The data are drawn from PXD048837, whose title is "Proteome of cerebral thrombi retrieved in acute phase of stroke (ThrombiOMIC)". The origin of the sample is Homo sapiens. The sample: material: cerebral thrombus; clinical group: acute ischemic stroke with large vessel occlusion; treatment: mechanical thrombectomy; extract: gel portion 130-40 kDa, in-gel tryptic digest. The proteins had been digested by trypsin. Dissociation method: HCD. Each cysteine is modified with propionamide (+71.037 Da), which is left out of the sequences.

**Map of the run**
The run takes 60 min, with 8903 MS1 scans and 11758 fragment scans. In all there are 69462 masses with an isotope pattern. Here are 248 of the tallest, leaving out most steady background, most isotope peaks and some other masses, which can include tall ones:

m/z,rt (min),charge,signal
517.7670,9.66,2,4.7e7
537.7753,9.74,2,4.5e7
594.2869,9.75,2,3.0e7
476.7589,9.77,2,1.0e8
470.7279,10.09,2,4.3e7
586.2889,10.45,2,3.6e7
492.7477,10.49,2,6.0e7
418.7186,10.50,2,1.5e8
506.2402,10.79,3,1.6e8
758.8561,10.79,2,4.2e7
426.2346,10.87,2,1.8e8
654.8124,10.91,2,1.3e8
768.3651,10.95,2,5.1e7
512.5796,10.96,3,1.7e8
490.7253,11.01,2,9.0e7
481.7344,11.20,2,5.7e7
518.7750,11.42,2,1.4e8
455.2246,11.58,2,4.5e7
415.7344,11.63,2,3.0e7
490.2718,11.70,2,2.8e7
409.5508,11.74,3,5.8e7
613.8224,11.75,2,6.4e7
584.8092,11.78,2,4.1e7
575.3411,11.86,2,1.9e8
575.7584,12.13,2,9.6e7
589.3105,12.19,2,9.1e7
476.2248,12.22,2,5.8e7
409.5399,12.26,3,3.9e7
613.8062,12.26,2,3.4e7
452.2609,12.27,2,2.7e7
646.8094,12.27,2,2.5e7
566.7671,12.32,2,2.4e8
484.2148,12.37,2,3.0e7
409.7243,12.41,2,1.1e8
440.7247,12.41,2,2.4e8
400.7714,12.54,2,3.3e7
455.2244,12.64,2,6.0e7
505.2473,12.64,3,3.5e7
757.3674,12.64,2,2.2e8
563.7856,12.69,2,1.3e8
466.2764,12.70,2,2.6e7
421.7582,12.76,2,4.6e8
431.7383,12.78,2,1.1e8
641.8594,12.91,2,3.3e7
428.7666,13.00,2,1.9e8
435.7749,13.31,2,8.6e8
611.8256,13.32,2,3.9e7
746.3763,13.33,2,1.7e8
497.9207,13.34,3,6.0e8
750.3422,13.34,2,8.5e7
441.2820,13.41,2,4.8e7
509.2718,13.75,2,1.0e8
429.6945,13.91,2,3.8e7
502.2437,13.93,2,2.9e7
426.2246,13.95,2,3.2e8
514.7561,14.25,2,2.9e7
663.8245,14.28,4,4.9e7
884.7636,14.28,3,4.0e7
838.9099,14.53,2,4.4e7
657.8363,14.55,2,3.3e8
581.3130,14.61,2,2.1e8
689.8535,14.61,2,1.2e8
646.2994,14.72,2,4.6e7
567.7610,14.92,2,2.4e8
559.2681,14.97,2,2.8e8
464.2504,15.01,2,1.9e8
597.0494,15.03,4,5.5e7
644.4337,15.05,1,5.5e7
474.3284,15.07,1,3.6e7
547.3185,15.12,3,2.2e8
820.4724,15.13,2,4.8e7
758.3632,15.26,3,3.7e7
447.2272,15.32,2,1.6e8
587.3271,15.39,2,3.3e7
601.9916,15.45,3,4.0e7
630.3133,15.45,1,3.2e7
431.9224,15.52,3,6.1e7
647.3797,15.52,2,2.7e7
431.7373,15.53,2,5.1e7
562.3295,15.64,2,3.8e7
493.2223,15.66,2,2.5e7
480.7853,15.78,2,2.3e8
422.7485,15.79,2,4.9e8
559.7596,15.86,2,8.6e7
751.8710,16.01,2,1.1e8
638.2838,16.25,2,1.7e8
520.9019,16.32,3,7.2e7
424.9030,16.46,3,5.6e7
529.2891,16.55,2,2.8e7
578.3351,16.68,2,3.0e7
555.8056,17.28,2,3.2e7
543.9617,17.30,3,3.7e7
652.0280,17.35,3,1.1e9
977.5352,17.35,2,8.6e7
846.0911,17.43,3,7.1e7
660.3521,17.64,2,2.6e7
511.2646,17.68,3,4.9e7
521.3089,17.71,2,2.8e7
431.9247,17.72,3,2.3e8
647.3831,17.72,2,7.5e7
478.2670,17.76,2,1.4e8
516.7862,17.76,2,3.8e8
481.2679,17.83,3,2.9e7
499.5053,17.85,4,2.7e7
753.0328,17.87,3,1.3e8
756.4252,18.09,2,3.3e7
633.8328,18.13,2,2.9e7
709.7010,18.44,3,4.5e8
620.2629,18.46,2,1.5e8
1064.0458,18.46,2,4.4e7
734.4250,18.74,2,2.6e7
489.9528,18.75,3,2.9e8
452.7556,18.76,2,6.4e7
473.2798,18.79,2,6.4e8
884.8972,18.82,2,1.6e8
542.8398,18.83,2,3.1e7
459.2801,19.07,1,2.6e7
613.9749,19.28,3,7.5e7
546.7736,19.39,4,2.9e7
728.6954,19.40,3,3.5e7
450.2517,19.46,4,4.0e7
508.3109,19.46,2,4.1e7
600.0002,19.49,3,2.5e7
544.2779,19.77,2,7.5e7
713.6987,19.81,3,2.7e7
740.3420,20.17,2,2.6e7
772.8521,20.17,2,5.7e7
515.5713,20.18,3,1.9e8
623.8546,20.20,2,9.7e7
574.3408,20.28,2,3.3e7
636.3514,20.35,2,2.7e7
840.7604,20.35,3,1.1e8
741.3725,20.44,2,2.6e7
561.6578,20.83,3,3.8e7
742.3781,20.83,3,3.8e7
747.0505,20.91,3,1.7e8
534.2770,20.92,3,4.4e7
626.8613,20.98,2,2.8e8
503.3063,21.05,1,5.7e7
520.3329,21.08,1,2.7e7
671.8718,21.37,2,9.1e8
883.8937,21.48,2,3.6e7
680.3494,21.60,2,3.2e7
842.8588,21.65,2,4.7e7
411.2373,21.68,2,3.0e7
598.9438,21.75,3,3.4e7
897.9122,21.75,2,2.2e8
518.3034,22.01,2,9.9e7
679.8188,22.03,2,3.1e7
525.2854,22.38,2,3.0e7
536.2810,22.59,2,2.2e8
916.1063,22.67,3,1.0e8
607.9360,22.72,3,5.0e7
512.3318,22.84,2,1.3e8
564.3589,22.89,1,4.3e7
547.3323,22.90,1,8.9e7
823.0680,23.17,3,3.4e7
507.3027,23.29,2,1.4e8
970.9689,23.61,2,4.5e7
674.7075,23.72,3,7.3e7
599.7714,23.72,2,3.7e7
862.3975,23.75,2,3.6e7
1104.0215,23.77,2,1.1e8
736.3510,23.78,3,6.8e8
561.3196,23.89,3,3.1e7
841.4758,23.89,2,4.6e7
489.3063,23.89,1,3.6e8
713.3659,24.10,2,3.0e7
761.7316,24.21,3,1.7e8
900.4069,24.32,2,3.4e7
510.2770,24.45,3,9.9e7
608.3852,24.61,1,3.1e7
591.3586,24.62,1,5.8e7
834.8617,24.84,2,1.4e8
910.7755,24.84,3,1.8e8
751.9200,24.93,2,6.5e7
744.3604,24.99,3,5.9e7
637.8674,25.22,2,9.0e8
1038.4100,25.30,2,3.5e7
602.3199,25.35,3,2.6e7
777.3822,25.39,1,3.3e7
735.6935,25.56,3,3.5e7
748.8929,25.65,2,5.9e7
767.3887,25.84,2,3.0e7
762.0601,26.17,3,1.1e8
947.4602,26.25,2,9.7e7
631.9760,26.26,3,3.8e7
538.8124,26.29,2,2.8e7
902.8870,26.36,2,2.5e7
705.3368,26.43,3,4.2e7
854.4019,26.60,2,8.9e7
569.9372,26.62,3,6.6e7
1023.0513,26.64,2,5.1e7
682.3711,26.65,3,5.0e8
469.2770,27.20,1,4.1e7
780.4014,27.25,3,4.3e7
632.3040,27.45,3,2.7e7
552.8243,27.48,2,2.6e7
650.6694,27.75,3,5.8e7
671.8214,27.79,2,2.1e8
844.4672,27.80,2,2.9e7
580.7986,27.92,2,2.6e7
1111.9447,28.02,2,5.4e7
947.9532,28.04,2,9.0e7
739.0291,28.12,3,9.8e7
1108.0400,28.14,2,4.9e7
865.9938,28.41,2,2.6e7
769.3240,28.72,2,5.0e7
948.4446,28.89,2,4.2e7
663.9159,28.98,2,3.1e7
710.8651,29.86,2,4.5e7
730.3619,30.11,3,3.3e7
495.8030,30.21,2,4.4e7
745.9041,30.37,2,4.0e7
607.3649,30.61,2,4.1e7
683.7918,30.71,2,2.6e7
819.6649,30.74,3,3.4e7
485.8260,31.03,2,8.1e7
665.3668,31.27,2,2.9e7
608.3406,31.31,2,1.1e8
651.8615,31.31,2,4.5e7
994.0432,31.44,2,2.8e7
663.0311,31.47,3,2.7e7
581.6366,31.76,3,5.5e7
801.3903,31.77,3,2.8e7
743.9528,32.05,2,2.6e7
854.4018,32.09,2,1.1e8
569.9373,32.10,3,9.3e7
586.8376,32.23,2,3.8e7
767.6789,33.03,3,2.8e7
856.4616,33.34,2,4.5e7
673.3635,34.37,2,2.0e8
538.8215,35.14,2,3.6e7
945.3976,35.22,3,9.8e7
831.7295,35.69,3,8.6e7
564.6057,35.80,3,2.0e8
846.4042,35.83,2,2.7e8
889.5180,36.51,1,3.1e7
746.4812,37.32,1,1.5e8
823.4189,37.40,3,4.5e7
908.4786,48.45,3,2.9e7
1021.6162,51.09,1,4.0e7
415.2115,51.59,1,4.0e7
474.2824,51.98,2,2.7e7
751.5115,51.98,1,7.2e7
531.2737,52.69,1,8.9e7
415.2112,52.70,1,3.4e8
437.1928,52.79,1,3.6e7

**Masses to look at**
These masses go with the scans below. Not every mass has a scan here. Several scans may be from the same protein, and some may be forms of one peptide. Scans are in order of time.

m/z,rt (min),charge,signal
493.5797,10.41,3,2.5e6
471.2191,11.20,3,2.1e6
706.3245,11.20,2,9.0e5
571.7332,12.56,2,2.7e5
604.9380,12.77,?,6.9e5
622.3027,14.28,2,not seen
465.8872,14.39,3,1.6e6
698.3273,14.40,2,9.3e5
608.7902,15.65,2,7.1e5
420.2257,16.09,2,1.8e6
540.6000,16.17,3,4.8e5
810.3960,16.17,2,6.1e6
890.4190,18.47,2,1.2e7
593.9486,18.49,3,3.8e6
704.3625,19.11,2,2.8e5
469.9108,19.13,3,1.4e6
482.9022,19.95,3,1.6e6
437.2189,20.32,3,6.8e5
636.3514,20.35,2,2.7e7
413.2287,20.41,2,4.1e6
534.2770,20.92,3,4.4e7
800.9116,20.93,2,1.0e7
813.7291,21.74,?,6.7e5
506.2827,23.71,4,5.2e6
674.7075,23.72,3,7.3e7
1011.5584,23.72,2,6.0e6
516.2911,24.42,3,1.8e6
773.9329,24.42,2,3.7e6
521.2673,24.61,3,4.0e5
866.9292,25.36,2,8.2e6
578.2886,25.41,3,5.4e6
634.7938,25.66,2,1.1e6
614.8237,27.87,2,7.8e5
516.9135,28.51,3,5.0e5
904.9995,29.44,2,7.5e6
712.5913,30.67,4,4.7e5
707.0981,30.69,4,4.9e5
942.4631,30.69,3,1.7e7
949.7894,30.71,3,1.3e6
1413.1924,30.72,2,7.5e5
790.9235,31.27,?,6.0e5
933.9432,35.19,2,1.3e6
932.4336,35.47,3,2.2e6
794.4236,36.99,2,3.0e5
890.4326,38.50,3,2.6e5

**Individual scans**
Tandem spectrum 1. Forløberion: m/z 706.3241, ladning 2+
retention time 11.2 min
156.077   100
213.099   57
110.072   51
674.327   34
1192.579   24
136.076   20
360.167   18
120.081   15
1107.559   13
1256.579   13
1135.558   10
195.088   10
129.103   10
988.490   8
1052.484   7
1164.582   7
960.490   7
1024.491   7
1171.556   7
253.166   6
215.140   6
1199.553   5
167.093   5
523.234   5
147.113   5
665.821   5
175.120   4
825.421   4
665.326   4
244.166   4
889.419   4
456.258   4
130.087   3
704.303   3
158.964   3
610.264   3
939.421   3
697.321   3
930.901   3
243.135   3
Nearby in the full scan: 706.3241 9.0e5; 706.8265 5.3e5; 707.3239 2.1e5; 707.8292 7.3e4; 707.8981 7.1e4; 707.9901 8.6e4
Fragment matches:
156.077 → y1
213.099 → y2
110.072 → imm. H
674.327 → parent-CH4SO^2+
1192.579 → b11-CH4SO
136.076 → imm. Y
360.167 → y3
120.081 → imm. F
1256.579 → b11
1135.558 → b10-CH4SO
195.088 → y2-H2O
988.490 → b9-CH4SO
1052.484 → b9
1024.491 → a9
1171.556 → a10
253.166 → b2-NH3
1199.553 → b10
523.234 → y4
825.421 → b8-CH4SO
889.419 → b8
456.258 → b4
610.264 → y5
697.321 → parent-H2O^2+
Suggested sequence: LRGEQM[Oxidation]ASYFGH
Confidence: high, 99%
Protein: Integrin alpha-IIb (ITGA2B, P08514)

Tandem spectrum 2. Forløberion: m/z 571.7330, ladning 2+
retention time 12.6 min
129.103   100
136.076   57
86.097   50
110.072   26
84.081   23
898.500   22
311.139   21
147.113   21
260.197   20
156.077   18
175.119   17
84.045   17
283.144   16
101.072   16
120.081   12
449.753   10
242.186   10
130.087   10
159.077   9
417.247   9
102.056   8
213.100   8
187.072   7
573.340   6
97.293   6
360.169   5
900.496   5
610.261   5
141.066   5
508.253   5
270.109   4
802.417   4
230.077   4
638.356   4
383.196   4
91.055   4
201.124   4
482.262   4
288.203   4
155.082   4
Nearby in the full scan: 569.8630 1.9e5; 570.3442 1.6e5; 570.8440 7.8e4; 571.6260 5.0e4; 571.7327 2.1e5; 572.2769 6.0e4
Compared with scan 1, the neutral mass is about 269.18 Da lighter. Recurring here: that scan's y1, y2, y3 and y5. Shifted by that mass: scan 1's b4 to 187.072 (b2 here).
Fragment matches:
136.076 → imm. Y
110.072 → imm. H
156.077 → y1
84.045 → imm. E-H2O
101.072 → imm. Q
120.081 → imm. F
159.077 → a2
102.056 → imm. E
213.100 → y2
187.072 → b2
360.169 → y3
610.261 → y5
Suggested sequence: GEQM[Oxidation]ASYFGH
Confidence: medium, 70%
Protein: Integrin alpha-IIb (ITGA2B, P08514), if the peptide is right

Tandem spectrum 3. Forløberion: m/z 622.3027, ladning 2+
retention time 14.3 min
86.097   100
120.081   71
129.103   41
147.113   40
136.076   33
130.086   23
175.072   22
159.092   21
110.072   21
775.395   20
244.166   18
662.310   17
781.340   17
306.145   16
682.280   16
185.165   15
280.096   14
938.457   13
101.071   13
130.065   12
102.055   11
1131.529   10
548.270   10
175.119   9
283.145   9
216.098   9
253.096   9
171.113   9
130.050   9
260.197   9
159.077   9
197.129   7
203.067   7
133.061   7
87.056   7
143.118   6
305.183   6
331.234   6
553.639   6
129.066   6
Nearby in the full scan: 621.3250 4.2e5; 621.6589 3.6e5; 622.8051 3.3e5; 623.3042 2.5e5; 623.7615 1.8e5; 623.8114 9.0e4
Fragment matches:
86.097 → imm. L/I
120.081 → imm. F
129.103 → y1-H2O
147.113 → y1
136.076 → imm. Y
130.086 → y1-NH3
175.072 → internal DS-CO
775.395 → y8
662.310 → y7
306.145 → b3
938.457 → y9
101.071 → internal GA-CO
548.270 → y6
159.077 → b2
203.067 → internal DS
87.056 → imm. N
305.183 → y3
129.066 → internal GA
Suggested sequence: TGFYLNGADSAK
Confidence: high, 99%
Protein: Beta-2-glycoprotein 1 (APOH, P02749)

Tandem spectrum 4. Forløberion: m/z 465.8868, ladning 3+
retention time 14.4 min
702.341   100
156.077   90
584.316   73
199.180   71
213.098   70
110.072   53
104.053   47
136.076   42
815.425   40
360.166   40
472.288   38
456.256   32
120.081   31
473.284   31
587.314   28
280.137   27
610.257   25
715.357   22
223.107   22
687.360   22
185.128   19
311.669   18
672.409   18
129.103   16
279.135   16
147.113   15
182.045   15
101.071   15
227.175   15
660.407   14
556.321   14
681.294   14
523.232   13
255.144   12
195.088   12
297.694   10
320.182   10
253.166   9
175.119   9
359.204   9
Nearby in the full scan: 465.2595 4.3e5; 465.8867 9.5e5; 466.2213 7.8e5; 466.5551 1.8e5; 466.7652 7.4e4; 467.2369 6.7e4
Compared with scan 1, the neutral mass is about 16.00 Da lighter. Shared peaks include that scan's b4, y1, y2, y3, y4 and y5.
Fragment matches:
156.077 → y1
584.316 → b5
213.098 → y2
110.072 → imm. H
104.053 → imm. M
136.076 → imm. Y
360.166 → y3
456.256 → b4
120.081 → imm. F
610.257 → y5
715.357 → b6
687.360 → a6
101.071 → imm. Q
556.321 → a5
681.294 → y6
523.232 → y4
195.088 → y2-H2O
253.166 → b2-NH3
Suggested sequence: LRGEQMASYFGH
Confidence: high, 99%
Protein: Integrin alpha-IIb (ITGA2B, P08514)

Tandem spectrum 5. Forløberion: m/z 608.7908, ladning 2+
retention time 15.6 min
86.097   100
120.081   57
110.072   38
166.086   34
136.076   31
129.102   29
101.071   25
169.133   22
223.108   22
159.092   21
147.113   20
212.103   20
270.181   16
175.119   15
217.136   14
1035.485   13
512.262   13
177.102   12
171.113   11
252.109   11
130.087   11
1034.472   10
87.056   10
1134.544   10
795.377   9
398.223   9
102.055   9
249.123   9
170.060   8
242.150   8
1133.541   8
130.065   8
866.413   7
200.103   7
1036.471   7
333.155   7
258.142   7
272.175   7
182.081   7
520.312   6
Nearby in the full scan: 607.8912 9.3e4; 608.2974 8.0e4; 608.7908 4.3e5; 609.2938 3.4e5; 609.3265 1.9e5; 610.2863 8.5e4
Fragment matches:
86.097 → imm. L/I
120.081 → imm. F
110.072 → imm. H
166.086 → y1
101.071 → imm. Q
223.108 → y2
212.103 → internal NP
512.262 → b4
252.109 → internal HN
1034.472 → b10-NH3
87.056 → imm. N
795.377 → b7
866.413 → b8
200.103 → internal AQ
333.155 → y3-H2O
Suggested sequence: FLHNPDAAQGF
Confidence: high, 99%
Protein: Methanethiol oxidase (SELENBP1, Q13228)

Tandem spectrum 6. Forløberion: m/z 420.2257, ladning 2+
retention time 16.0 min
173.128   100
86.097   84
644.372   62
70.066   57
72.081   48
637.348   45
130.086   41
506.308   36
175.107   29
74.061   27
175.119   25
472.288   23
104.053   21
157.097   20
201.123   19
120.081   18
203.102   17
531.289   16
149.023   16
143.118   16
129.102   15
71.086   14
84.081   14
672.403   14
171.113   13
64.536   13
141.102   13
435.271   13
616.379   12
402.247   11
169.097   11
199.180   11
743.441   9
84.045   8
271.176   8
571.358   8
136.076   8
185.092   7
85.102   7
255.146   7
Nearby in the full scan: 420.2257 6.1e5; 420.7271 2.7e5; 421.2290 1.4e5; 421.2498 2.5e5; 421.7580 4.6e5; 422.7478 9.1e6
Fragment matches:
86.097 → imm. L/I
637.348 → y5
506.308 → y4
175.107 → a2
74.061 → a1
175.119 → y1
104.053 → imm. M
120.081 → imm. F
203.102 → b2
435.271 → y3
271.176 → y2-NH3
185.092 → b2-H2O
Suggested sequence: TTMAFLR
Confidence: fairly high, 95%
Protein: Integrin alpha-IIb (ITGA2B, P08514)

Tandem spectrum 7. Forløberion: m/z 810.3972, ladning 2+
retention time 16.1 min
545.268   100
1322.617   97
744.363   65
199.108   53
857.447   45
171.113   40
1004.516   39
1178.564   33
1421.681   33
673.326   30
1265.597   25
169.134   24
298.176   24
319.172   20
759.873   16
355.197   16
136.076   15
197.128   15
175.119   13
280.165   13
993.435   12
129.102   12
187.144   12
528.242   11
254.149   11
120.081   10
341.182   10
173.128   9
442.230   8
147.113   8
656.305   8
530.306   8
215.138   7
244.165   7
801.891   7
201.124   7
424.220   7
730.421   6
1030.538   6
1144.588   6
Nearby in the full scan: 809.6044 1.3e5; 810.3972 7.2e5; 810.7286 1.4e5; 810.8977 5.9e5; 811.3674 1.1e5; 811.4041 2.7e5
Fragment matches:
545.268 → y5
1322.617 → y12
744.363 → y7
199.108 → b2
857.447 → y8
171.113 → a2
1004.516 → y9
1178.564 → y10
1421.681 → y13
673.326 → y6
1265.597 → y11
169.134 → internal PV-CO
298.176 → b3
319.172 → y3
759.873 → y14^2+
355.197 → b4
197.128 → internal PV
175.119 → y1
280.165 → b3-H2O
528.242 → y5-NH3
254.149 → internal PVG
120.081 → imm. F
341.182 → internal PVGS
442.230 → b5
656.305 → y6-NH3
424.220 → b5-H2O
Suggested sequence: TPVGSCFLAQPESGR
Confidence: high, 99%
Protein: Integrin alpha-IIb (ITGA2B, P08514)

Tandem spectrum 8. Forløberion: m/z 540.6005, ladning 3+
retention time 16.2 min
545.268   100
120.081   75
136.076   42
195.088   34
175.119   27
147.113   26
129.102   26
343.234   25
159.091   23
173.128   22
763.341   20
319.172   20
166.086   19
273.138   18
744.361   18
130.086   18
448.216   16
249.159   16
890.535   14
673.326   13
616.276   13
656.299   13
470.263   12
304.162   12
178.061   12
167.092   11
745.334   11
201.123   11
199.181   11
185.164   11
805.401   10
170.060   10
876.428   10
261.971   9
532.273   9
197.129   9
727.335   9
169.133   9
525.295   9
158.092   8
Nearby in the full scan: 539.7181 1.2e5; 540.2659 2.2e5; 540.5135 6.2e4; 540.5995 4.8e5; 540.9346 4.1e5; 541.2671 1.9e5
Same neutral mass as scan 7, at another charge and at about the same time. Shared peaks include that scan's y1, y3, y5, y6 and y7.
Fragment matches:
545.268 → y5
120.081 → imm. F
175.119 → y1
763.341 → b7
319.172 → y3
273.138 → y5^2+
744.361 → y7
448.216 → y4
673.326 → y6
616.276 → b6
656.299 → y6-NH3
745.334 → b7-H2O
876.428 → b8
197.129 → internal PV
727.335 → y7-NH3
169.133 → internal PV-CO
158.092 → y1-NH3
Suggested sequence: TPVGSCFLAQPESGR
Confidence: high, 99%
Protein: Integrin alpha-IIb (ITGA2B, P08514)

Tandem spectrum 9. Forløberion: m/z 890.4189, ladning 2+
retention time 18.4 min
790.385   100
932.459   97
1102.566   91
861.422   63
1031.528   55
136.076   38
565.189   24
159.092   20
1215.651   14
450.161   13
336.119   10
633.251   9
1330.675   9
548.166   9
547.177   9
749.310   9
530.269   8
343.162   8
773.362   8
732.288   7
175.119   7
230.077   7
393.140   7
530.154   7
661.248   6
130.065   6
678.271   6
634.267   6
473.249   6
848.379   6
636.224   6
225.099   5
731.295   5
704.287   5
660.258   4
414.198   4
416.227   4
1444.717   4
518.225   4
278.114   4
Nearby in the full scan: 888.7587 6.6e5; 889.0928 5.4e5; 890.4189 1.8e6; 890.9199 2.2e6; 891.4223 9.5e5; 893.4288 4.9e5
Fragment matches:
790.385 → y8
932.459 → y10
1102.566 → y12
861.422 → y9
1031.528 → y11
136.076 → imm. Y
565.189 → b5
1215.651 → y13
450.161 → b4
336.119 → b3
1330.675 → y14
548.166 → b5-NH3
547.177 → b5-H2O
749.310 → b7
530.269 → y6
343.162 → internal NDI
773.362 → y8-NH3
732.288 → b7-NH3
175.119 → y1
230.077 → internal ND
393.140 → internal YND
661.248 → b6-NH3
678.271 → b6
473.249 → y5
848.379 → b8
731.295 → b7-H2O
660.258 → b6-H2O
414.198 → internal NDIA
416.227 → y4
1444.717 → y15
278.114 → internal YN
Suggested sequence: DGYNDIAVAAPYGGPSGR
Confidence: high, 99%
Protein: Integrin alpha-IIb (ITGA2B, P08514)

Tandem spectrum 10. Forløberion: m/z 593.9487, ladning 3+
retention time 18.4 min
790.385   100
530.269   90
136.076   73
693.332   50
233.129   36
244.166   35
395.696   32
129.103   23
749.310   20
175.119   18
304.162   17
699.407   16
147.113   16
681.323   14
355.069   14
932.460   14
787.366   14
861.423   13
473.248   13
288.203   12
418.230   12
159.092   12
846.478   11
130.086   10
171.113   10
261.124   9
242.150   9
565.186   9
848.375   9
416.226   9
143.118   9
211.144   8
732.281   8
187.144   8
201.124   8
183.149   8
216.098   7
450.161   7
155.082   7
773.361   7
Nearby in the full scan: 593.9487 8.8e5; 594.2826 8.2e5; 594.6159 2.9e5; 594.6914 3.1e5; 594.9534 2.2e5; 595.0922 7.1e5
The same neutral mass as scan 9, in a different charge state and at about the same time. Shared peaks include that scan's b8, y1, y4, y5, y6, y8, y9 and y10.
Fragment matches:
790.385 → y8
530.269 → y6
136.076 → imm. Y
693.332 → y7
233.129 → internal PY-CO
395.696 → y8^2+
749.310 → b7
175.119 → y1
932.460 → y10
861.423 → y9
473.248 → y5
171.113 → internal AV
261.124 → internal PY
242.150 → internal AVA
565.186 → b5
848.375 → b8
416.226 → y4
143.118 → internal AV-CO
732.281 → b7-NH3
450.161 → b4
155.082 → internal GP
773.361 → y8-NH3
Suggested sequence: DGYNDIAVAAPYGGPSGR
Confidence: high, 99%
Protein: Integrin alpha-IIb (ITGA2B, P08514)

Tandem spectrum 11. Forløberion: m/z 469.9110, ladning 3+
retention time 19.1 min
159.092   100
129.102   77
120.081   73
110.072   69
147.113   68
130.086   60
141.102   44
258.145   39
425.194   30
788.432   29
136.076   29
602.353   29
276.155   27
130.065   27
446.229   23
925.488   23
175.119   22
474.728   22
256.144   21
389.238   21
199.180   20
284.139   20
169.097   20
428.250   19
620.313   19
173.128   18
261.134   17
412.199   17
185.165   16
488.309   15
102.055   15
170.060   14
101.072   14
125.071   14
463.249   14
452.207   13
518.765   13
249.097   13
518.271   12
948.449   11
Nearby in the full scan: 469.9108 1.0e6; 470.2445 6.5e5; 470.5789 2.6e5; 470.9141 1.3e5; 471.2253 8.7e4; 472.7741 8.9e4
Fragment matches:
159.092 → imm. W
129.102 → y1-H2O
110.072 → imm. H
147.113 → y1
130.086 → y1-NH3
141.102 → a2
258.145 → y2-H2O
788.432 → y6
602.353 → y5
276.155 → y2
446.229 → y10^3+
925.488 → y7
256.144 → internal PW-CO
389.238 → y3
284.139 → internal PW
169.097 → b2
620.313 → y9^2+
412.199 → internal PWQ
488.309 → y4
102.055 → imm. E
101.072 → imm. Q
463.249 → y7^2+
452.207 → internal WQH
518.765 → y8-NH3^2+
518.271 → y8-H2O^2+
Suggested sequence: APWQHWNVLEK
Confidence: high, 99%
Protein: Integrin alpha-IIb (ITGA2B, P08514)

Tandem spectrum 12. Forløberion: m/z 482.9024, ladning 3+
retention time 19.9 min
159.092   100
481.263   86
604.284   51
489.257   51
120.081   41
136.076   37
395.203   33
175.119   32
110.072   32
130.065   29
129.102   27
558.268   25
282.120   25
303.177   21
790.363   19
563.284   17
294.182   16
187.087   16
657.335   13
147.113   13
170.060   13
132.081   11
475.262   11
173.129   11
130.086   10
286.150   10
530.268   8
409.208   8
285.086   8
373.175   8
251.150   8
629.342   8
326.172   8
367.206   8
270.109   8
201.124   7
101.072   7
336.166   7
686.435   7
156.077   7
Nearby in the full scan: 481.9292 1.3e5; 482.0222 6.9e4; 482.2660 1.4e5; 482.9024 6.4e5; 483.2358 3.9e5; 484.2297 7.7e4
Fragment matches:
159.092 → imm. W
604.284 → y4
489.257 → y3
136.076 → imm. Y
395.203 → b4
175.119 → y1
110.072 → imm. H
558.268 → b5
282.120 → b3
303.177 → y2
790.363 → y5
657.335 → b6
286.150 → y2-NH3
251.150 → internal HL
629.342 → a6
367.206 → a4
101.072 → imm. Q
Suggested sequence: GSHLYVWDWQR
Confidence: high, 99%
Protein: Methanethiol oxidase (SELENBP1, Q13228)

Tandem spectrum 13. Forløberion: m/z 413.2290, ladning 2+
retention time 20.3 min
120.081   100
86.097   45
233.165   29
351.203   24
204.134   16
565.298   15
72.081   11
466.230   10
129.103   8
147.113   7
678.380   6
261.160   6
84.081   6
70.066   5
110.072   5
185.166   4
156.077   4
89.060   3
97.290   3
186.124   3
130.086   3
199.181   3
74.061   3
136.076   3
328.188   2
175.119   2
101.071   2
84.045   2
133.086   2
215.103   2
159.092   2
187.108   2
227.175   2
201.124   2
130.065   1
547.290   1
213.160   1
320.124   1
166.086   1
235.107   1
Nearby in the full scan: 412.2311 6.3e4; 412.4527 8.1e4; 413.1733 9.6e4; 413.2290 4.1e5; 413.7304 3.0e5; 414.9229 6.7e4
Fragment matches:
120.081 → imm. F
86.097 → imm. L/I
233.165 → a2
351.203 → y3
204.134 → y2
565.298 → y5
72.081 → imm. V
466.230 → y4
129.103 → y1-H2O
147.113 → y1
678.380 → y6
261.160 → b2
84.081 → imm. K-NH3
185.166 → internal LV-CO
186.124 → y2-H2O
130.086 → y1-NH3
328.188 → internal LVD
215.103 → internal VD
187.108 → y2-NH3
547.290 → y5-H2O
213.160 → internal LV
320.124 → internal DFG
Suggested sequence: FLVDFGK
Confidence: high, 99%
Protein: Methanethiol oxidase (SELENBP1, Q13228)

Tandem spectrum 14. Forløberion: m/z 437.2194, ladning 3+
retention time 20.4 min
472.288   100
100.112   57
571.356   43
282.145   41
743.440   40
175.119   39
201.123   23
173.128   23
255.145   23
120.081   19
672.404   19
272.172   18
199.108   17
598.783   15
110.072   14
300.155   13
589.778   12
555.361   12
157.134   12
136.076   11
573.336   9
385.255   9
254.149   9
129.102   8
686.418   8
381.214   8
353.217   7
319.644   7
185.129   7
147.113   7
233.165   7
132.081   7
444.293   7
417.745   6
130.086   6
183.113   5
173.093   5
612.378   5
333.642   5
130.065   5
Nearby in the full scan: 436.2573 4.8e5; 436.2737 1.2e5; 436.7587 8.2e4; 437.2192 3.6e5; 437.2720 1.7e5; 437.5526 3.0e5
Fragment matches:
175.119 → y1
201.123 → b2
173.128 → a2
598.783 → y10^2+
589.778 → y10-H2O^2+
183.113 → b2-H2O
Suggested sequence: LSLNAELQLDR, carrying a calcium ion in place of two protons (+37.947 Da) at an undetermined site
Confidence: low, 40%
Protein: Integrin alpha-IIb (ITGA2B, P08514), if the peptide is right

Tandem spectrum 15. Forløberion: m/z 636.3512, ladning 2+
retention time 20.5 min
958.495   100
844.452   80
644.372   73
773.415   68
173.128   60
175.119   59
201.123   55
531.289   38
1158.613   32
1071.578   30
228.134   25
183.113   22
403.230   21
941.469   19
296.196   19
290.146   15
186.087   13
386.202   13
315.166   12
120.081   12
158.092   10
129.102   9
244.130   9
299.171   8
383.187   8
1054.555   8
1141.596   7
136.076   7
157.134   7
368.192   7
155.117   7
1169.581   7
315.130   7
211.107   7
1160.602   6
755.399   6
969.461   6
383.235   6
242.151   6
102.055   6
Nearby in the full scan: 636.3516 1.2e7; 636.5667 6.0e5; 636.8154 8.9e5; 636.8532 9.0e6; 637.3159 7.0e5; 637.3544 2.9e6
Fragment matches:
958.495 → y8
844.452 → y7
644.372 → y5
773.415 → y6
173.128 → a2
175.119 → y1
201.123 → b2
531.289 → y4
1158.613 → y10
1071.578 → y9
228.134 → internal LN
183.113 → b2-H2O
403.230 → y3
941.469 → y8-NH3
296.196 → b3-H2O
290.146 → y2
186.087 → internal NA
386.202 → y3-NH3
315.166 → internal SLN
158.092 → y1-NH3
299.171 → internal LNA
1054.555 → y9-NH3
315.130 → internal NAE
755.399 → y6-H2O
242.151 → internal LQ
102.055 → imm. E
Suggested sequence: LSLNAELQLDR
Confidence: high, 99%
Protein: Integrin alpha-IIb (ITGA2B, P08514)

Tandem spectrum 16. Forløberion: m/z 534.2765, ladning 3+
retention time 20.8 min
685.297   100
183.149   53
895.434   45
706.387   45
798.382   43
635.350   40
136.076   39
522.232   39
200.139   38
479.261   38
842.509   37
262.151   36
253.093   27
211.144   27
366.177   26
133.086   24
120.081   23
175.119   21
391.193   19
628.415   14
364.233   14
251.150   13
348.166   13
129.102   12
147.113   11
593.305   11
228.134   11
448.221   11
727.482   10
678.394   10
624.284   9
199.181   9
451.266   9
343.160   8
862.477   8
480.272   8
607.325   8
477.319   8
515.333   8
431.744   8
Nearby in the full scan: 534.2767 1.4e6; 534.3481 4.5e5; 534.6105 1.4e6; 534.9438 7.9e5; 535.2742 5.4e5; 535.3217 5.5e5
Fragment matches:
685.297 → y5
183.149 → internal PL-CO
895.434 → y7
706.387 → b7
798.382 → y6
635.350 → b6
136.076 → imm. Y
522.232 → y4
479.261 → b4
262.151 → y2
253.093 → b2
211.144 → internal PL
366.177 → b3
175.119 → y1
391.193 → y3
348.166 → b3-H2O
228.134 → internal VGA
448.221 → y7^2+
678.394 → a7
451.266 → a4
Suggested sequence: HDLLVGAPLYMESR
Confidence: high, 99%
Protein: Integrin alpha-IIb (ITGA2B, P08514)

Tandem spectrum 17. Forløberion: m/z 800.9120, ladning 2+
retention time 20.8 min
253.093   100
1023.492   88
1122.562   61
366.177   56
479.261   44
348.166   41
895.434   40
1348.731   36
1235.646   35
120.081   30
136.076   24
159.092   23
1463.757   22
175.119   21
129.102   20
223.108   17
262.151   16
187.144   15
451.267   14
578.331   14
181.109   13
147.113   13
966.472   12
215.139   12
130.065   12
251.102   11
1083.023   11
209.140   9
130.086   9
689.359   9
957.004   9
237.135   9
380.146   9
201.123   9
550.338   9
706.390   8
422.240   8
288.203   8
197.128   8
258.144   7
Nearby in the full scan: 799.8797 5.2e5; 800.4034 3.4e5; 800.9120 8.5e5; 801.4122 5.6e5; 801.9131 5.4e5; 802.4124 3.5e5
The same neutral mass as scan 16, at another charge and at about the same time. Shared peaks include that scan's b2, b3, b4, b7, y1, y2 and y7.
Fragment matches:
253.093 → b2
1023.492 → y9
1122.562 → y10
366.177 → b3
479.261 → b4
348.166 → b3-H2O
895.434 → y7
1348.731 → y12
1235.646 → y11
136.076 → imm. Y
1463.757 → y13
175.119 → y1
262.151 → y2
451.267 → a4
578.331 → b5
966.472 → y8
550.338 → a5
706.390 → b7
Suggested sequence: HDLLVGAPLYMESR
Confidence: high, 99%
Protein: Integrin alpha-IIb (ITGA2B, P08514)

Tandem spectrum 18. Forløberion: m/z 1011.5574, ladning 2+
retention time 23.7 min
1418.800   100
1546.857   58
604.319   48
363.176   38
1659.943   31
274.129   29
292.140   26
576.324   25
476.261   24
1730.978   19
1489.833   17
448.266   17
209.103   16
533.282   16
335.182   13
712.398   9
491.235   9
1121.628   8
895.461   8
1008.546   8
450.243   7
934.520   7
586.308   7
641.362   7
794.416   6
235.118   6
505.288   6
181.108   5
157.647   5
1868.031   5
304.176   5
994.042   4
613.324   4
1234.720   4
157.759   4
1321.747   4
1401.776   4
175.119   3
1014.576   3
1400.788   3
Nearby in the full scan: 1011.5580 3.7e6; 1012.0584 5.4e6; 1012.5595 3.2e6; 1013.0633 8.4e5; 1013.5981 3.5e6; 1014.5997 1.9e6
Fragment matches:
1418.800 → y13
1546.857 → y15
604.319 → b7
363.176 → b4
1659.943 → y16
274.129 → b3-H2O
292.140 → b3
576.324 → a7
476.261 → b5
1730.978 → y17
1489.833 → y14
448.266 → a5
209.103 → internal HA
533.282 → b6
335.182 → a4
1121.628 → y10
895.461 → y8
1008.546 → y9
934.520 → y18^2+
586.308 → b7-H2O
794.416 → y7
235.118 → internal PH
505.288 → a6
181.108 → internal HA-CO
1868.031 → y18
1234.720 → y11
1321.747 → y12
1401.776 → y13-NH3
175.119 → y1
1014.576 → b11
1400.788 → y13-H2O
Suggested sequence: GPHALGAPSLLLTGTQLYGR
Confidence: high, 99%
Protein: Integrin alpha-IIb (ITGA2B, P08514)

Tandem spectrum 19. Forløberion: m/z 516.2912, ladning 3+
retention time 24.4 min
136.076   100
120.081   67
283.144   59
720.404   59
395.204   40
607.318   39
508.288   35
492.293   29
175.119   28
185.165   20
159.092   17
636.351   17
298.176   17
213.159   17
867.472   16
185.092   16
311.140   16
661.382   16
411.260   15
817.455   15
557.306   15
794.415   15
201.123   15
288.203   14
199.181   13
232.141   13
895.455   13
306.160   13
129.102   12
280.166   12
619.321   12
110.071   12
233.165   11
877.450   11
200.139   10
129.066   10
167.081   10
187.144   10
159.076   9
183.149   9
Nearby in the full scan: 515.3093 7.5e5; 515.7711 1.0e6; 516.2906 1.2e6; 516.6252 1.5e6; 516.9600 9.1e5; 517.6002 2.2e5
Against scan 18, this peptide measures about 475.25 Da lighter. Recurring here: scan 18's y1, y7 and y8. Shifted by that mass: scan 18's b7 to 129.066 (b2 here).
Fragment matches:
136.076 → imm. Y
395.204 → y3
508.288 → y4
175.119 → y1
636.351 → y5
298.176 → internal PSL
661.382 → y12^2+
411.260 → internal PSLL
794.415 → y7
232.141 → y2
895.455 → y8
280.166 → internal PSL-H2O
619.321 → y5-NH3
877.450 → y8-H2O
129.066 → b2
Suggested sequence: GAPSLLLTGTQLYGR
Confidence: high, 99%
Protein: Integrin alpha-IIb (ITGA2B, P08514)

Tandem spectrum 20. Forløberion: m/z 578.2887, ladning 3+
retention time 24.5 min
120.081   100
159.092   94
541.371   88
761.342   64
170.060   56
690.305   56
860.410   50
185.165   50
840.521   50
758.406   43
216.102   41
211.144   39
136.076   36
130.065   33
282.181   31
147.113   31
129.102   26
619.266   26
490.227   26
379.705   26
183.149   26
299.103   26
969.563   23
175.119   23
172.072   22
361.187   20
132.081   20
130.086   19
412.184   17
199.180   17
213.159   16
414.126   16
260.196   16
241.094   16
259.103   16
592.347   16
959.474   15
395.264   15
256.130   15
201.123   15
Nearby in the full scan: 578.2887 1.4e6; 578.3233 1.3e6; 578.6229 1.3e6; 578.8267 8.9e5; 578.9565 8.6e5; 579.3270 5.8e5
Fragment matches:
120.081 → imm. F
761.342 → y7
690.305 → y6
860.410 → y8
619.266 → y5
490.227 → y4
175.119 → y1
172.072 → b2
361.187 → y3
241.094 → b3-H2O
259.103 → b3
959.474 → y9
256.130 → internal PAS
Suggested sequence: GNSFPASLVVAAEEGER
Confidence: high, 99%
Protein: Integrin alpha-IIb (ITGA2B, P08514)

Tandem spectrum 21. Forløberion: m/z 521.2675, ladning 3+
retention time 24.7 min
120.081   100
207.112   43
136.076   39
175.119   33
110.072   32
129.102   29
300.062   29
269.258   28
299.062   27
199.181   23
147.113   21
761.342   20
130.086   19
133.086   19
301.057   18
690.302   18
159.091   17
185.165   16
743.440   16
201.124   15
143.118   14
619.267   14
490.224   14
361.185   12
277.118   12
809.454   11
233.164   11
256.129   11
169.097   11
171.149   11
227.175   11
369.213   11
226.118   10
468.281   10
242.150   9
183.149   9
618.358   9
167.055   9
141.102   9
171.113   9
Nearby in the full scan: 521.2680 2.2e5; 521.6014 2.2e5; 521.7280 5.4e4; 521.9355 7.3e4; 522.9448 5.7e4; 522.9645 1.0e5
Against scan 20, the neutral mass is about 171.06 Da lighter. Shared peaks include scan 20's y1, y3, y5, y6 and y7.
Fragment matches:
120.081 → imm. F
207.112 → a2
175.119 → y1
761.342 → y7
690.302 → y6
619.267 → y5
490.224 → b5
361.185 → y3
256.129 → internal PAS
369.213 → internal PASL
468.281 → internal PASLV
242.150 → internal VAA
Suggested sequence: SFPASLVVAAEEGER
Confidence: fairly high, 90%
Protein: Integrin alpha-IIb (ITGA2B, P08514)

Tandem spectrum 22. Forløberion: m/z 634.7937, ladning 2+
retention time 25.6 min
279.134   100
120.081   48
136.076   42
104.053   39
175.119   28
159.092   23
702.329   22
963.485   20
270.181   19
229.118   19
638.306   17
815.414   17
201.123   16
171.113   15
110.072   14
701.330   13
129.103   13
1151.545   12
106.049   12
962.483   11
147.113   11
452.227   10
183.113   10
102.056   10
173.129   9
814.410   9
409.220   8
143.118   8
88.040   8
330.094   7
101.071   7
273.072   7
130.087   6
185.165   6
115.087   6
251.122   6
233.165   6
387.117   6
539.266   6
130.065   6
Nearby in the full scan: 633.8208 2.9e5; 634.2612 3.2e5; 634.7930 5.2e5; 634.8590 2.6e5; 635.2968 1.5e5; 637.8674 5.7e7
Fragment matches:
279.134 → y2
136.076 → imm. Y
88.040 → a1
Suggested sequence: DGYNDIAVAAPY
Confidence: low, 45%
Protein: Integrin alpha-IIb (ITGA2B, P08514), if the peptide is right

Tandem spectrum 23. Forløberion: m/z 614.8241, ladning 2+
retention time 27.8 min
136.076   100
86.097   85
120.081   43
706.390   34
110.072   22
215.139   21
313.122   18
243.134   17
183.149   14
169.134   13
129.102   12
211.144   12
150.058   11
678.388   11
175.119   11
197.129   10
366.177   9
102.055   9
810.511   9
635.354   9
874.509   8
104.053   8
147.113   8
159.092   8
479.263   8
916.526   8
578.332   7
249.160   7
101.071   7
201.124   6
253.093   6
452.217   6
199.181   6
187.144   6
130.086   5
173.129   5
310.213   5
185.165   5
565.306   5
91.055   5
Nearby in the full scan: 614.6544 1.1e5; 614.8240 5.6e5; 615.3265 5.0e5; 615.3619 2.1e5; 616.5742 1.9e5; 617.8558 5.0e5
Against scan 16, the neutral mass is about 372.17 Da lighter. The peaks in common include that scan's b2, b3, b4, b6 and b7. Shifted by that mass: scan 16's y4 to 150.058 (y1 here), y5 to 313.122 (y2 here).
Fragment matches:
136.076 → imm. Y
86.097 → imm. L/I
706.390 → b7
110.072 → imm. H
313.122 → y2
183.149 → internal PL-CO
211.144 → internal PL
150.058 → y1
366.177 → b3
635.354 → b6
104.053 → imm. M
479.263 → b4
916.526 → b9
578.332 → b5
253.093 → b2
Suggested sequence: HDLLVGAPLYM
Confidence: high, 99%
Protein: Integrin alpha-IIb (ITGA2B, P08514)

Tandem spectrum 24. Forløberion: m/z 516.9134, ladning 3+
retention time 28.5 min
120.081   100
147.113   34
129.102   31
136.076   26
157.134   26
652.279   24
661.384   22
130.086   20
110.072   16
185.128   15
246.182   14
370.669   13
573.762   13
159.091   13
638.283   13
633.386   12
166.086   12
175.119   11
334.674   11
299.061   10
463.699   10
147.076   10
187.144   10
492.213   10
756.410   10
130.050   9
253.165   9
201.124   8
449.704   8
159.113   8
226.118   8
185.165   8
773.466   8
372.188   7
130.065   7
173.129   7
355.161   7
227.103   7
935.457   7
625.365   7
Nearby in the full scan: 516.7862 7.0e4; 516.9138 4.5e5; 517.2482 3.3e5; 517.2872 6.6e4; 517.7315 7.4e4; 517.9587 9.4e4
Fragment matches:
120.081 → imm. F
147.113 → y1
129.102 → y1-H2O
130.086 → y1-NH3
246.182 → y2
Suggested sequence: GGFVLLDGETFEVK, carrying a calcium ion in place of two protons (+37.947 Da) at an undetermined site
Confidence: low, 40%
Protein: Methanethiol oxidase (SELENBP1, Q13228), if the peptide is right

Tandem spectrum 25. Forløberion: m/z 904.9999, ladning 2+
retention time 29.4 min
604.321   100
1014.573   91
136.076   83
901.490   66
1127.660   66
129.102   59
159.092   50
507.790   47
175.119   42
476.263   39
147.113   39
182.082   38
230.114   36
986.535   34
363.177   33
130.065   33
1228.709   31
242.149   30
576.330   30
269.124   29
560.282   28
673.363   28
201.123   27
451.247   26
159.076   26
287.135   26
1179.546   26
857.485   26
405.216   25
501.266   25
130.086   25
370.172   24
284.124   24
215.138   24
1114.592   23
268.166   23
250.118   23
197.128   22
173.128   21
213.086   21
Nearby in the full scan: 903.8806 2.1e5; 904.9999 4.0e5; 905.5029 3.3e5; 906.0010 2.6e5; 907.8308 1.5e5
Against scan 18, the neutral mass is about 213.12 Da lighter. Recurring here: scan 18's b4, b5, b7 and b11.
Fragment matches:
604.321 → b7
1014.573 → b11
136.076 → imm. Y
901.490 → b10
1127.660 → b12
507.790 → b11^2+
476.263 → b5
182.082 → y1
230.114 → internal TQ
363.177 → b4
1228.709 → b13
242.149 → internal QL
576.330 → a7
269.124 → internal GTQ-H2O
201.123 → internal SL
451.247 → b10^2+
159.076 → internal TG
287.135 → internal GTQ
405.216 → y3-H2O
215.138 → internal LT
197.128 → internal LT-H2O
173.128 → internal SL-CO
Suggested sequence: GPHALGAPSLLLTGTQLY
Confidence: fairly high, 90%
Protein: Integrin alpha-IIb (ITGA2B, P08514)

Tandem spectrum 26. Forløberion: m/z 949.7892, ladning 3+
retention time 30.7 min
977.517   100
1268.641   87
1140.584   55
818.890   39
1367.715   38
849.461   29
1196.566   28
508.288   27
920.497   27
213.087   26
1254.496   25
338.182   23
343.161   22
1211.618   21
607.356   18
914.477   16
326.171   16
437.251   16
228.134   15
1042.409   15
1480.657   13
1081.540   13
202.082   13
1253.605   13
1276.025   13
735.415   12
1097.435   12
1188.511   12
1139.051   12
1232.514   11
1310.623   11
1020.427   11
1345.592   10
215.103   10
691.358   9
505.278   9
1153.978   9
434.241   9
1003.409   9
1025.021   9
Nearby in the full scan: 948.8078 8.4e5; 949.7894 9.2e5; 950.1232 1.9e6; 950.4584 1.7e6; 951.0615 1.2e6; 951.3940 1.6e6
Fragment matches:
977.517 → y9
1268.641 → y12
1140.584 → y10
1367.715 → y13
849.461 → y7
1196.566 → y22^2+
508.288 → y4
920.497 → y8
1254.496 → b12
338.182 → y2
343.161 → b4
1211.618 → y11
607.356 → y5
914.477 → y17^2+
437.251 → y3
228.134 → b3
1480.657 → b14
1081.540 → y20^2+
735.415 → y6
1139.051 → y21^2+
1310.623 → y24^2+
1020.427 → b10
215.103 → internal VD
1003.409 → b10-NH3
Suggested sequence: GAVDIDDNGYPDLIVGAYGANQVAVYR with a sodium ion in place of a proton (+21.982 Da) (unlocalised)
Confidence: fairly high, 90%
Protein: Integrin alpha-IIb (ITGA2B, P08514)

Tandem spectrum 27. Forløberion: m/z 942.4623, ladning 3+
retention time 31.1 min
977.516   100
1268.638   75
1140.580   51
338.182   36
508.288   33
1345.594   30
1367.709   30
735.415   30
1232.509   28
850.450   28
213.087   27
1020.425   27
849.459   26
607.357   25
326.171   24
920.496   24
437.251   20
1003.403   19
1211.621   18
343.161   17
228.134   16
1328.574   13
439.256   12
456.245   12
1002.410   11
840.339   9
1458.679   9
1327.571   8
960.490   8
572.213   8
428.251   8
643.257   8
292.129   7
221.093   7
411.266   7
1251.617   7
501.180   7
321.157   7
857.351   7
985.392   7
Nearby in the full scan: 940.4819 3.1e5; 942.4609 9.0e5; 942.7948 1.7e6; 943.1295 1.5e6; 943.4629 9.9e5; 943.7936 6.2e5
Compared with scan 26, the neutral mass is about 21.98 Da lighter. The peaks in common include that scan's y6, y7, y8, y9, y10, y11, y12 and y13. Shifted by that mass: scan 26's b12 to 1232.509, b14 to 1458.679.
Fragment matches:
977.516 → y9
1268.638 → y12
1140.580 → y10
338.182 → y2
508.288 → y4
1345.594 → b13
1367.709 → y13
735.415 → y6
1232.509 → b12
213.087 → internal PD
1020.425 → b10
849.459 → y7
607.357 → y5
326.171 → internal PDL
920.496 → y8
437.251 → y3
1003.403 → b10-NH3
1211.621 → y11
343.161 → b4
228.134 → b3
1328.574 → b13-NH3
439.256 → internal PDLI
456.245 → b5
1002.410 → b10-H2O
840.339 → b9-NH3
1458.679 → b14
1327.571 → b13-H2O
960.490 → y9-NH3
428.251 → a5
292.129 → internal GAY
221.093 → internal GY
1251.617 → y12-NH3
321.157 → y2-NH3
Suggested sequence: GAVDIDDNGYPDLIVGAYGANQVAVYR
Confidence: high, 99%
Protein: Integrin alpha-IIb (ITGA2B, P08514)

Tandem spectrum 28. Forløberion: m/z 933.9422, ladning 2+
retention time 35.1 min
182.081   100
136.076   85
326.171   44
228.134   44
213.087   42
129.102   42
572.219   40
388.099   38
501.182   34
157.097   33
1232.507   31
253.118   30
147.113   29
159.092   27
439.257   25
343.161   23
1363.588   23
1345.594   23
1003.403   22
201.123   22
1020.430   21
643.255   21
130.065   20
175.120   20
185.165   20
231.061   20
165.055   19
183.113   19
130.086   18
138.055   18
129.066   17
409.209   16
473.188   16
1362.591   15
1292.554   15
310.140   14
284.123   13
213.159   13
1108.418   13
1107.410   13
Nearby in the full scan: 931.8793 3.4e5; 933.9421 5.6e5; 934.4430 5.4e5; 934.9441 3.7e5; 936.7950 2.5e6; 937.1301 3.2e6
Against scan 27, this peptide measures about 958.50 Da lighter. Shared peaks include scan 27's b3, b4, b10, b12 and b13. Shifted by that mass: that scan's y10 to 182.081 (y1 here), y11 to 253.118 (y2 here), y12 to 310.140 (y3 here), y13 to 409.209 (y4 here).
Fragment matches:
182.081 → y1
136.076 → imm. Y
326.171 → internal PDL
228.134 → b3
1232.507 → b12
253.118 → y2
439.257 → internal PDLI
343.161 → b4
1345.594 → b13
1003.403 → b10-NH3
1020.430 → b10
129.066 → b2
409.209 → y4
310.140 → y3
Suggested sequence: GAVDIDDNGYPDLIVGAY
Confidence: high, 99%
Protein: Integrin alpha-IIb (ITGA2B, P08514)

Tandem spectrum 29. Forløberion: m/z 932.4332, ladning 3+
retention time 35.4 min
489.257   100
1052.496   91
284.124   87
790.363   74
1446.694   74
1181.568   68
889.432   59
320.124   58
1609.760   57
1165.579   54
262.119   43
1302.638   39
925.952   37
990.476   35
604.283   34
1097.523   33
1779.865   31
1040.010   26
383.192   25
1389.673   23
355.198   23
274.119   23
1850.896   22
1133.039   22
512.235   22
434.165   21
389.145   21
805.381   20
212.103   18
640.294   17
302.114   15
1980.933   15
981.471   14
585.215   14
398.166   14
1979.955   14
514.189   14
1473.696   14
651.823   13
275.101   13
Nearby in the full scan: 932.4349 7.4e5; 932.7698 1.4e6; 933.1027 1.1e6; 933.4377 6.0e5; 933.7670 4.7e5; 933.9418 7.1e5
Compared with scan 12, the neutral mass is about 1348.59 Da heavier. Shared peaks include scan 12's y3, y4 and y5.
Fragment matches:
489.257 → y3
1052.496 → y7
284.124 → internal PAD
790.363 → y5
1446.694 → y11
1181.568 → y20^2+
889.432 → y6
320.124 → b3
1609.760 → y12
1165.579 → y8
262.119 → internal FN
1302.638 → y9
925.952 → y15^2+
990.476 → y16^2+
604.283 → y4
1097.523 → y18^2+
1779.865 → y14
1040.010 → y17^2+
383.192 → internal PADV
1389.673 → y10
1850.896 → y15
1133.039 → y19^2+
512.235 → internal PADVE
434.165 → b4
805.381 → y12^2+
212.103 → internal NP
302.114 → b3-H2O
981.471 → y16-H2O^2+
398.166 → internal NPAD
1979.955 → y16
514.189 → b5-NH3
651.823 → y9^2+
Suggested sequence: DGFNPADVEAGLYGSHLYVWDWQR
Confidence: high, 99%
Protein: Methanethiol oxidase (SELENBP1, Q13228)

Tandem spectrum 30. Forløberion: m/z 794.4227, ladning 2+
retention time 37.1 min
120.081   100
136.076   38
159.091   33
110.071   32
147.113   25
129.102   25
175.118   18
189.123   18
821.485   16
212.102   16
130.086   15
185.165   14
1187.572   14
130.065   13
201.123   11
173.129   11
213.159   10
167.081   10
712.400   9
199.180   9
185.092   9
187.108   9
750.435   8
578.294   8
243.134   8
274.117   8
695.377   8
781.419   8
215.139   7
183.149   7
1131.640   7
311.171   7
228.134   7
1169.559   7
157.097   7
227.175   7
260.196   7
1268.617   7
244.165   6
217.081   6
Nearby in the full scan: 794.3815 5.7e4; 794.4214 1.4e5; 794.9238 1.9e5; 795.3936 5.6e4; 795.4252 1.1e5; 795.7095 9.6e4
Fragment matches:
159.091 → imm. W
189.123 → y2
1187.572 → b12
712.400 → b8
695.377 → b8-NH3
781.419 → b9-H2O
1169.559 → b12-H2O
1268.617 → b13-H2O
Suggested sequence: QGLGASVVSWSDVIVA
Confidence: low, 60%
Protein: Integrin alpha-IIb (ITGA2B, P08514), if the peptide is right

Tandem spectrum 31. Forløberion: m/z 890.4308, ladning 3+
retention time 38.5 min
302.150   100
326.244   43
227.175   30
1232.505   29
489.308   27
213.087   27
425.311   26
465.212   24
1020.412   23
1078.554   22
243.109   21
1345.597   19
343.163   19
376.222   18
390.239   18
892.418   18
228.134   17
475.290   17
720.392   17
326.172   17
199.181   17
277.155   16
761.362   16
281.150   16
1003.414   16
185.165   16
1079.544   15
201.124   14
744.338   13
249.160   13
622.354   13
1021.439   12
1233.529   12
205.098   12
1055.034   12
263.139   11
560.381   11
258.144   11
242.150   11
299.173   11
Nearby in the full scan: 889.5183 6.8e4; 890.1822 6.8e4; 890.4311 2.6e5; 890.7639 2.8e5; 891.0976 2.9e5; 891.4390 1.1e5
Relative to scan 27, this peptide measures about 156.09 Da lighter. Recurring here: that scan's b3, b4, b10, b12 and b13. Shifted by that mass: scan 27's y3 to 281.150 (y2 here).
Fragment matches:
1232.505 → b12
1020.412 → b10
1345.597 → b13
343.163 → b4
228.134 → b3
281.150 → y2
1003.414 → b10-NH3
263.139 → y2-H2O
Suggested sequence: GAVDIDDNGYPDLIVGAYGANQVAVY
Confidence: low, 60%
Protein: Integrin alpha-IIb (ITGA2B, P08514), if the peptide is right

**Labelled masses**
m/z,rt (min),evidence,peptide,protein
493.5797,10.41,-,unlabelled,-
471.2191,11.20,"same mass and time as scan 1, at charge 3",LRGEQM[Oxidation]ASYFGH,ITGA2B
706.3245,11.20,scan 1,LRGEQM[Oxidation]ASYFGH,ITGA2B
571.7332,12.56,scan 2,GEQM[Oxidation]ASYFGH (uncertain),"ITGA2B, if the peptide is right"
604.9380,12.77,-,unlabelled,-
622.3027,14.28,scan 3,TGFYLNGADSAK,APOH
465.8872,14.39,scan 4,LRGEQMASYFGH,ITGA2B
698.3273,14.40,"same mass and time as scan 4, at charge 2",LRGEQMASYFGH,ITGA2B
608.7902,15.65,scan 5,FLHNPDAAQGF,SELENBP1
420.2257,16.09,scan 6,TTMAFLR,ITGA2B
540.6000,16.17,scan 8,TPVGSCFLAQPESGR,ITGA2B
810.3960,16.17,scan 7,TPVGSCFLAQPESGR,ITGA2B
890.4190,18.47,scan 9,DGYNDIAVAAPYGGPSGR,ITGA2B
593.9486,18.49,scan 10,DGYNDIAVAAPYGGPSGR,ITGA2B
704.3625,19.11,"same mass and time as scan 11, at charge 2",APWQHWNVLEK,ITGA2B
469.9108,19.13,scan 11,APWQHWNVLEK,ITGA2B
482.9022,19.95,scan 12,GSHLYVWDWQR,SELENBP1
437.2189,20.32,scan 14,"LSLNAELQLDR plus a calcium ion in place of two protons (+37.947 Da), site not determined (only a guess)","ITGA2B, if the peptide is right"
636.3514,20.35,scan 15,LSLNAELQLDR,ITGA2B
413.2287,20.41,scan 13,FLVDFGK,SELENBP1
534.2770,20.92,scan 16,HDLLVGAPLYMESR,ITGA2B
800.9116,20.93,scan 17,HDLLVGAPLYMESR,ITGA2B
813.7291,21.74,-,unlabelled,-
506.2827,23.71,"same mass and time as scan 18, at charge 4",GPHALGAPSLLLTGTQLYGR,ITGA2B
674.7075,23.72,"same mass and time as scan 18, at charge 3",GPHALGAPSLLLTGTQLYGR,ITGA2B
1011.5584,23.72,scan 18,GPHALGAPSLLLTGTQLYGR,ITGA2B
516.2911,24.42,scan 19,GAPSLLLTGTQLYGR,ITGA2B
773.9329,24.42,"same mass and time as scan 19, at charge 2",GAPSLLLTGTQLYGR,ITGA2B
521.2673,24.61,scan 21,SFPASLVVAAEEGER,ITGA2B
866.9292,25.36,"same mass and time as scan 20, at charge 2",GNSFPASLVVAAEEGER,ITGA2B
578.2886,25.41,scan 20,GNSFPASLVVAAEEGER,ITGA2B
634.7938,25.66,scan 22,DGYNDIAVAAPY (only a guess),"ITGA2B, if the peptide is right"
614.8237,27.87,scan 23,HDLLVGAPLYM,ITGA2B
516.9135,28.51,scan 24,"GGFVLLDGETFEVK and a calcium ion in place of two protons (+37.947 Da), position not fixed by the fragments (only a guess)","SELENBP1, if the peptide is right"
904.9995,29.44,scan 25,GPHALGAPSLLLTGTQLY,ITGA2B
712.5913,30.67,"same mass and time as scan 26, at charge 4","GAVDIDDNGYPDLIVGAYGANQVAVYR and a sodium ion in place of a proton (+21.982 Da), position not fixed by the fragments",ITGA2B
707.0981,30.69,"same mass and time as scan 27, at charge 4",GAVDIDDNGYPDLIVGAYGANQVAVYR,ITGA2B
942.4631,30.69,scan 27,GAVDIDDNGYPDLIVGAYGANQVAVYR,ITGA2B
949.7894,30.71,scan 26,GAVDIDDNGYPDLIVGAYGANQVAVYR + a sodium ion in place of a proton (+21.982 Da) (site open),ITGA2B
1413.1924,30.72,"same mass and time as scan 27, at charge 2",GAVDIDDNGYPDLIVGAYGANQVAVYR,ITGA2B
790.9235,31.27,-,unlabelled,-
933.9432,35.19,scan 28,GAVDIDDNGYPDLIVGAY,ITGA2B
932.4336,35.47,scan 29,DGFNPADVEAGLYGSHLYVWDWQR,SELENBP1
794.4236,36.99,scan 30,QGLGASVVSWSDVIVA (uncertain),"ITGA2B, if the peptide is right"
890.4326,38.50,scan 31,GAVDIDDNGYPDLIVGAYGANQVAVY (uncertain),"ITGA2B, if the peptide is right"

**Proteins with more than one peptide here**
- Scans 1, 4, 6, 7, 8, 9, 10, 11, 15, 16, 17, 18, 19, 20, 21, 23, 25, 26, 27 and 28: 15 peptides of Integrin alpha-IIb (ITGA2B, P08514). These scans cover residues 139-149, 156-170, 311-322, 335-348, 367-386, 400-417, 454-480, 533-543, 578-584 and 783-799 of its 1039 residues. Scans 2, 14, 22, 30 and 31 may belong here too.
- Scans 5, 12, 13 and 29: 4 peptides of Methanethiol oxidase (SELENBP1, Q13228). These scans cover residues 212-235, 255-265 and 442-448 of its 472 residues. Scan 24 may belong here too.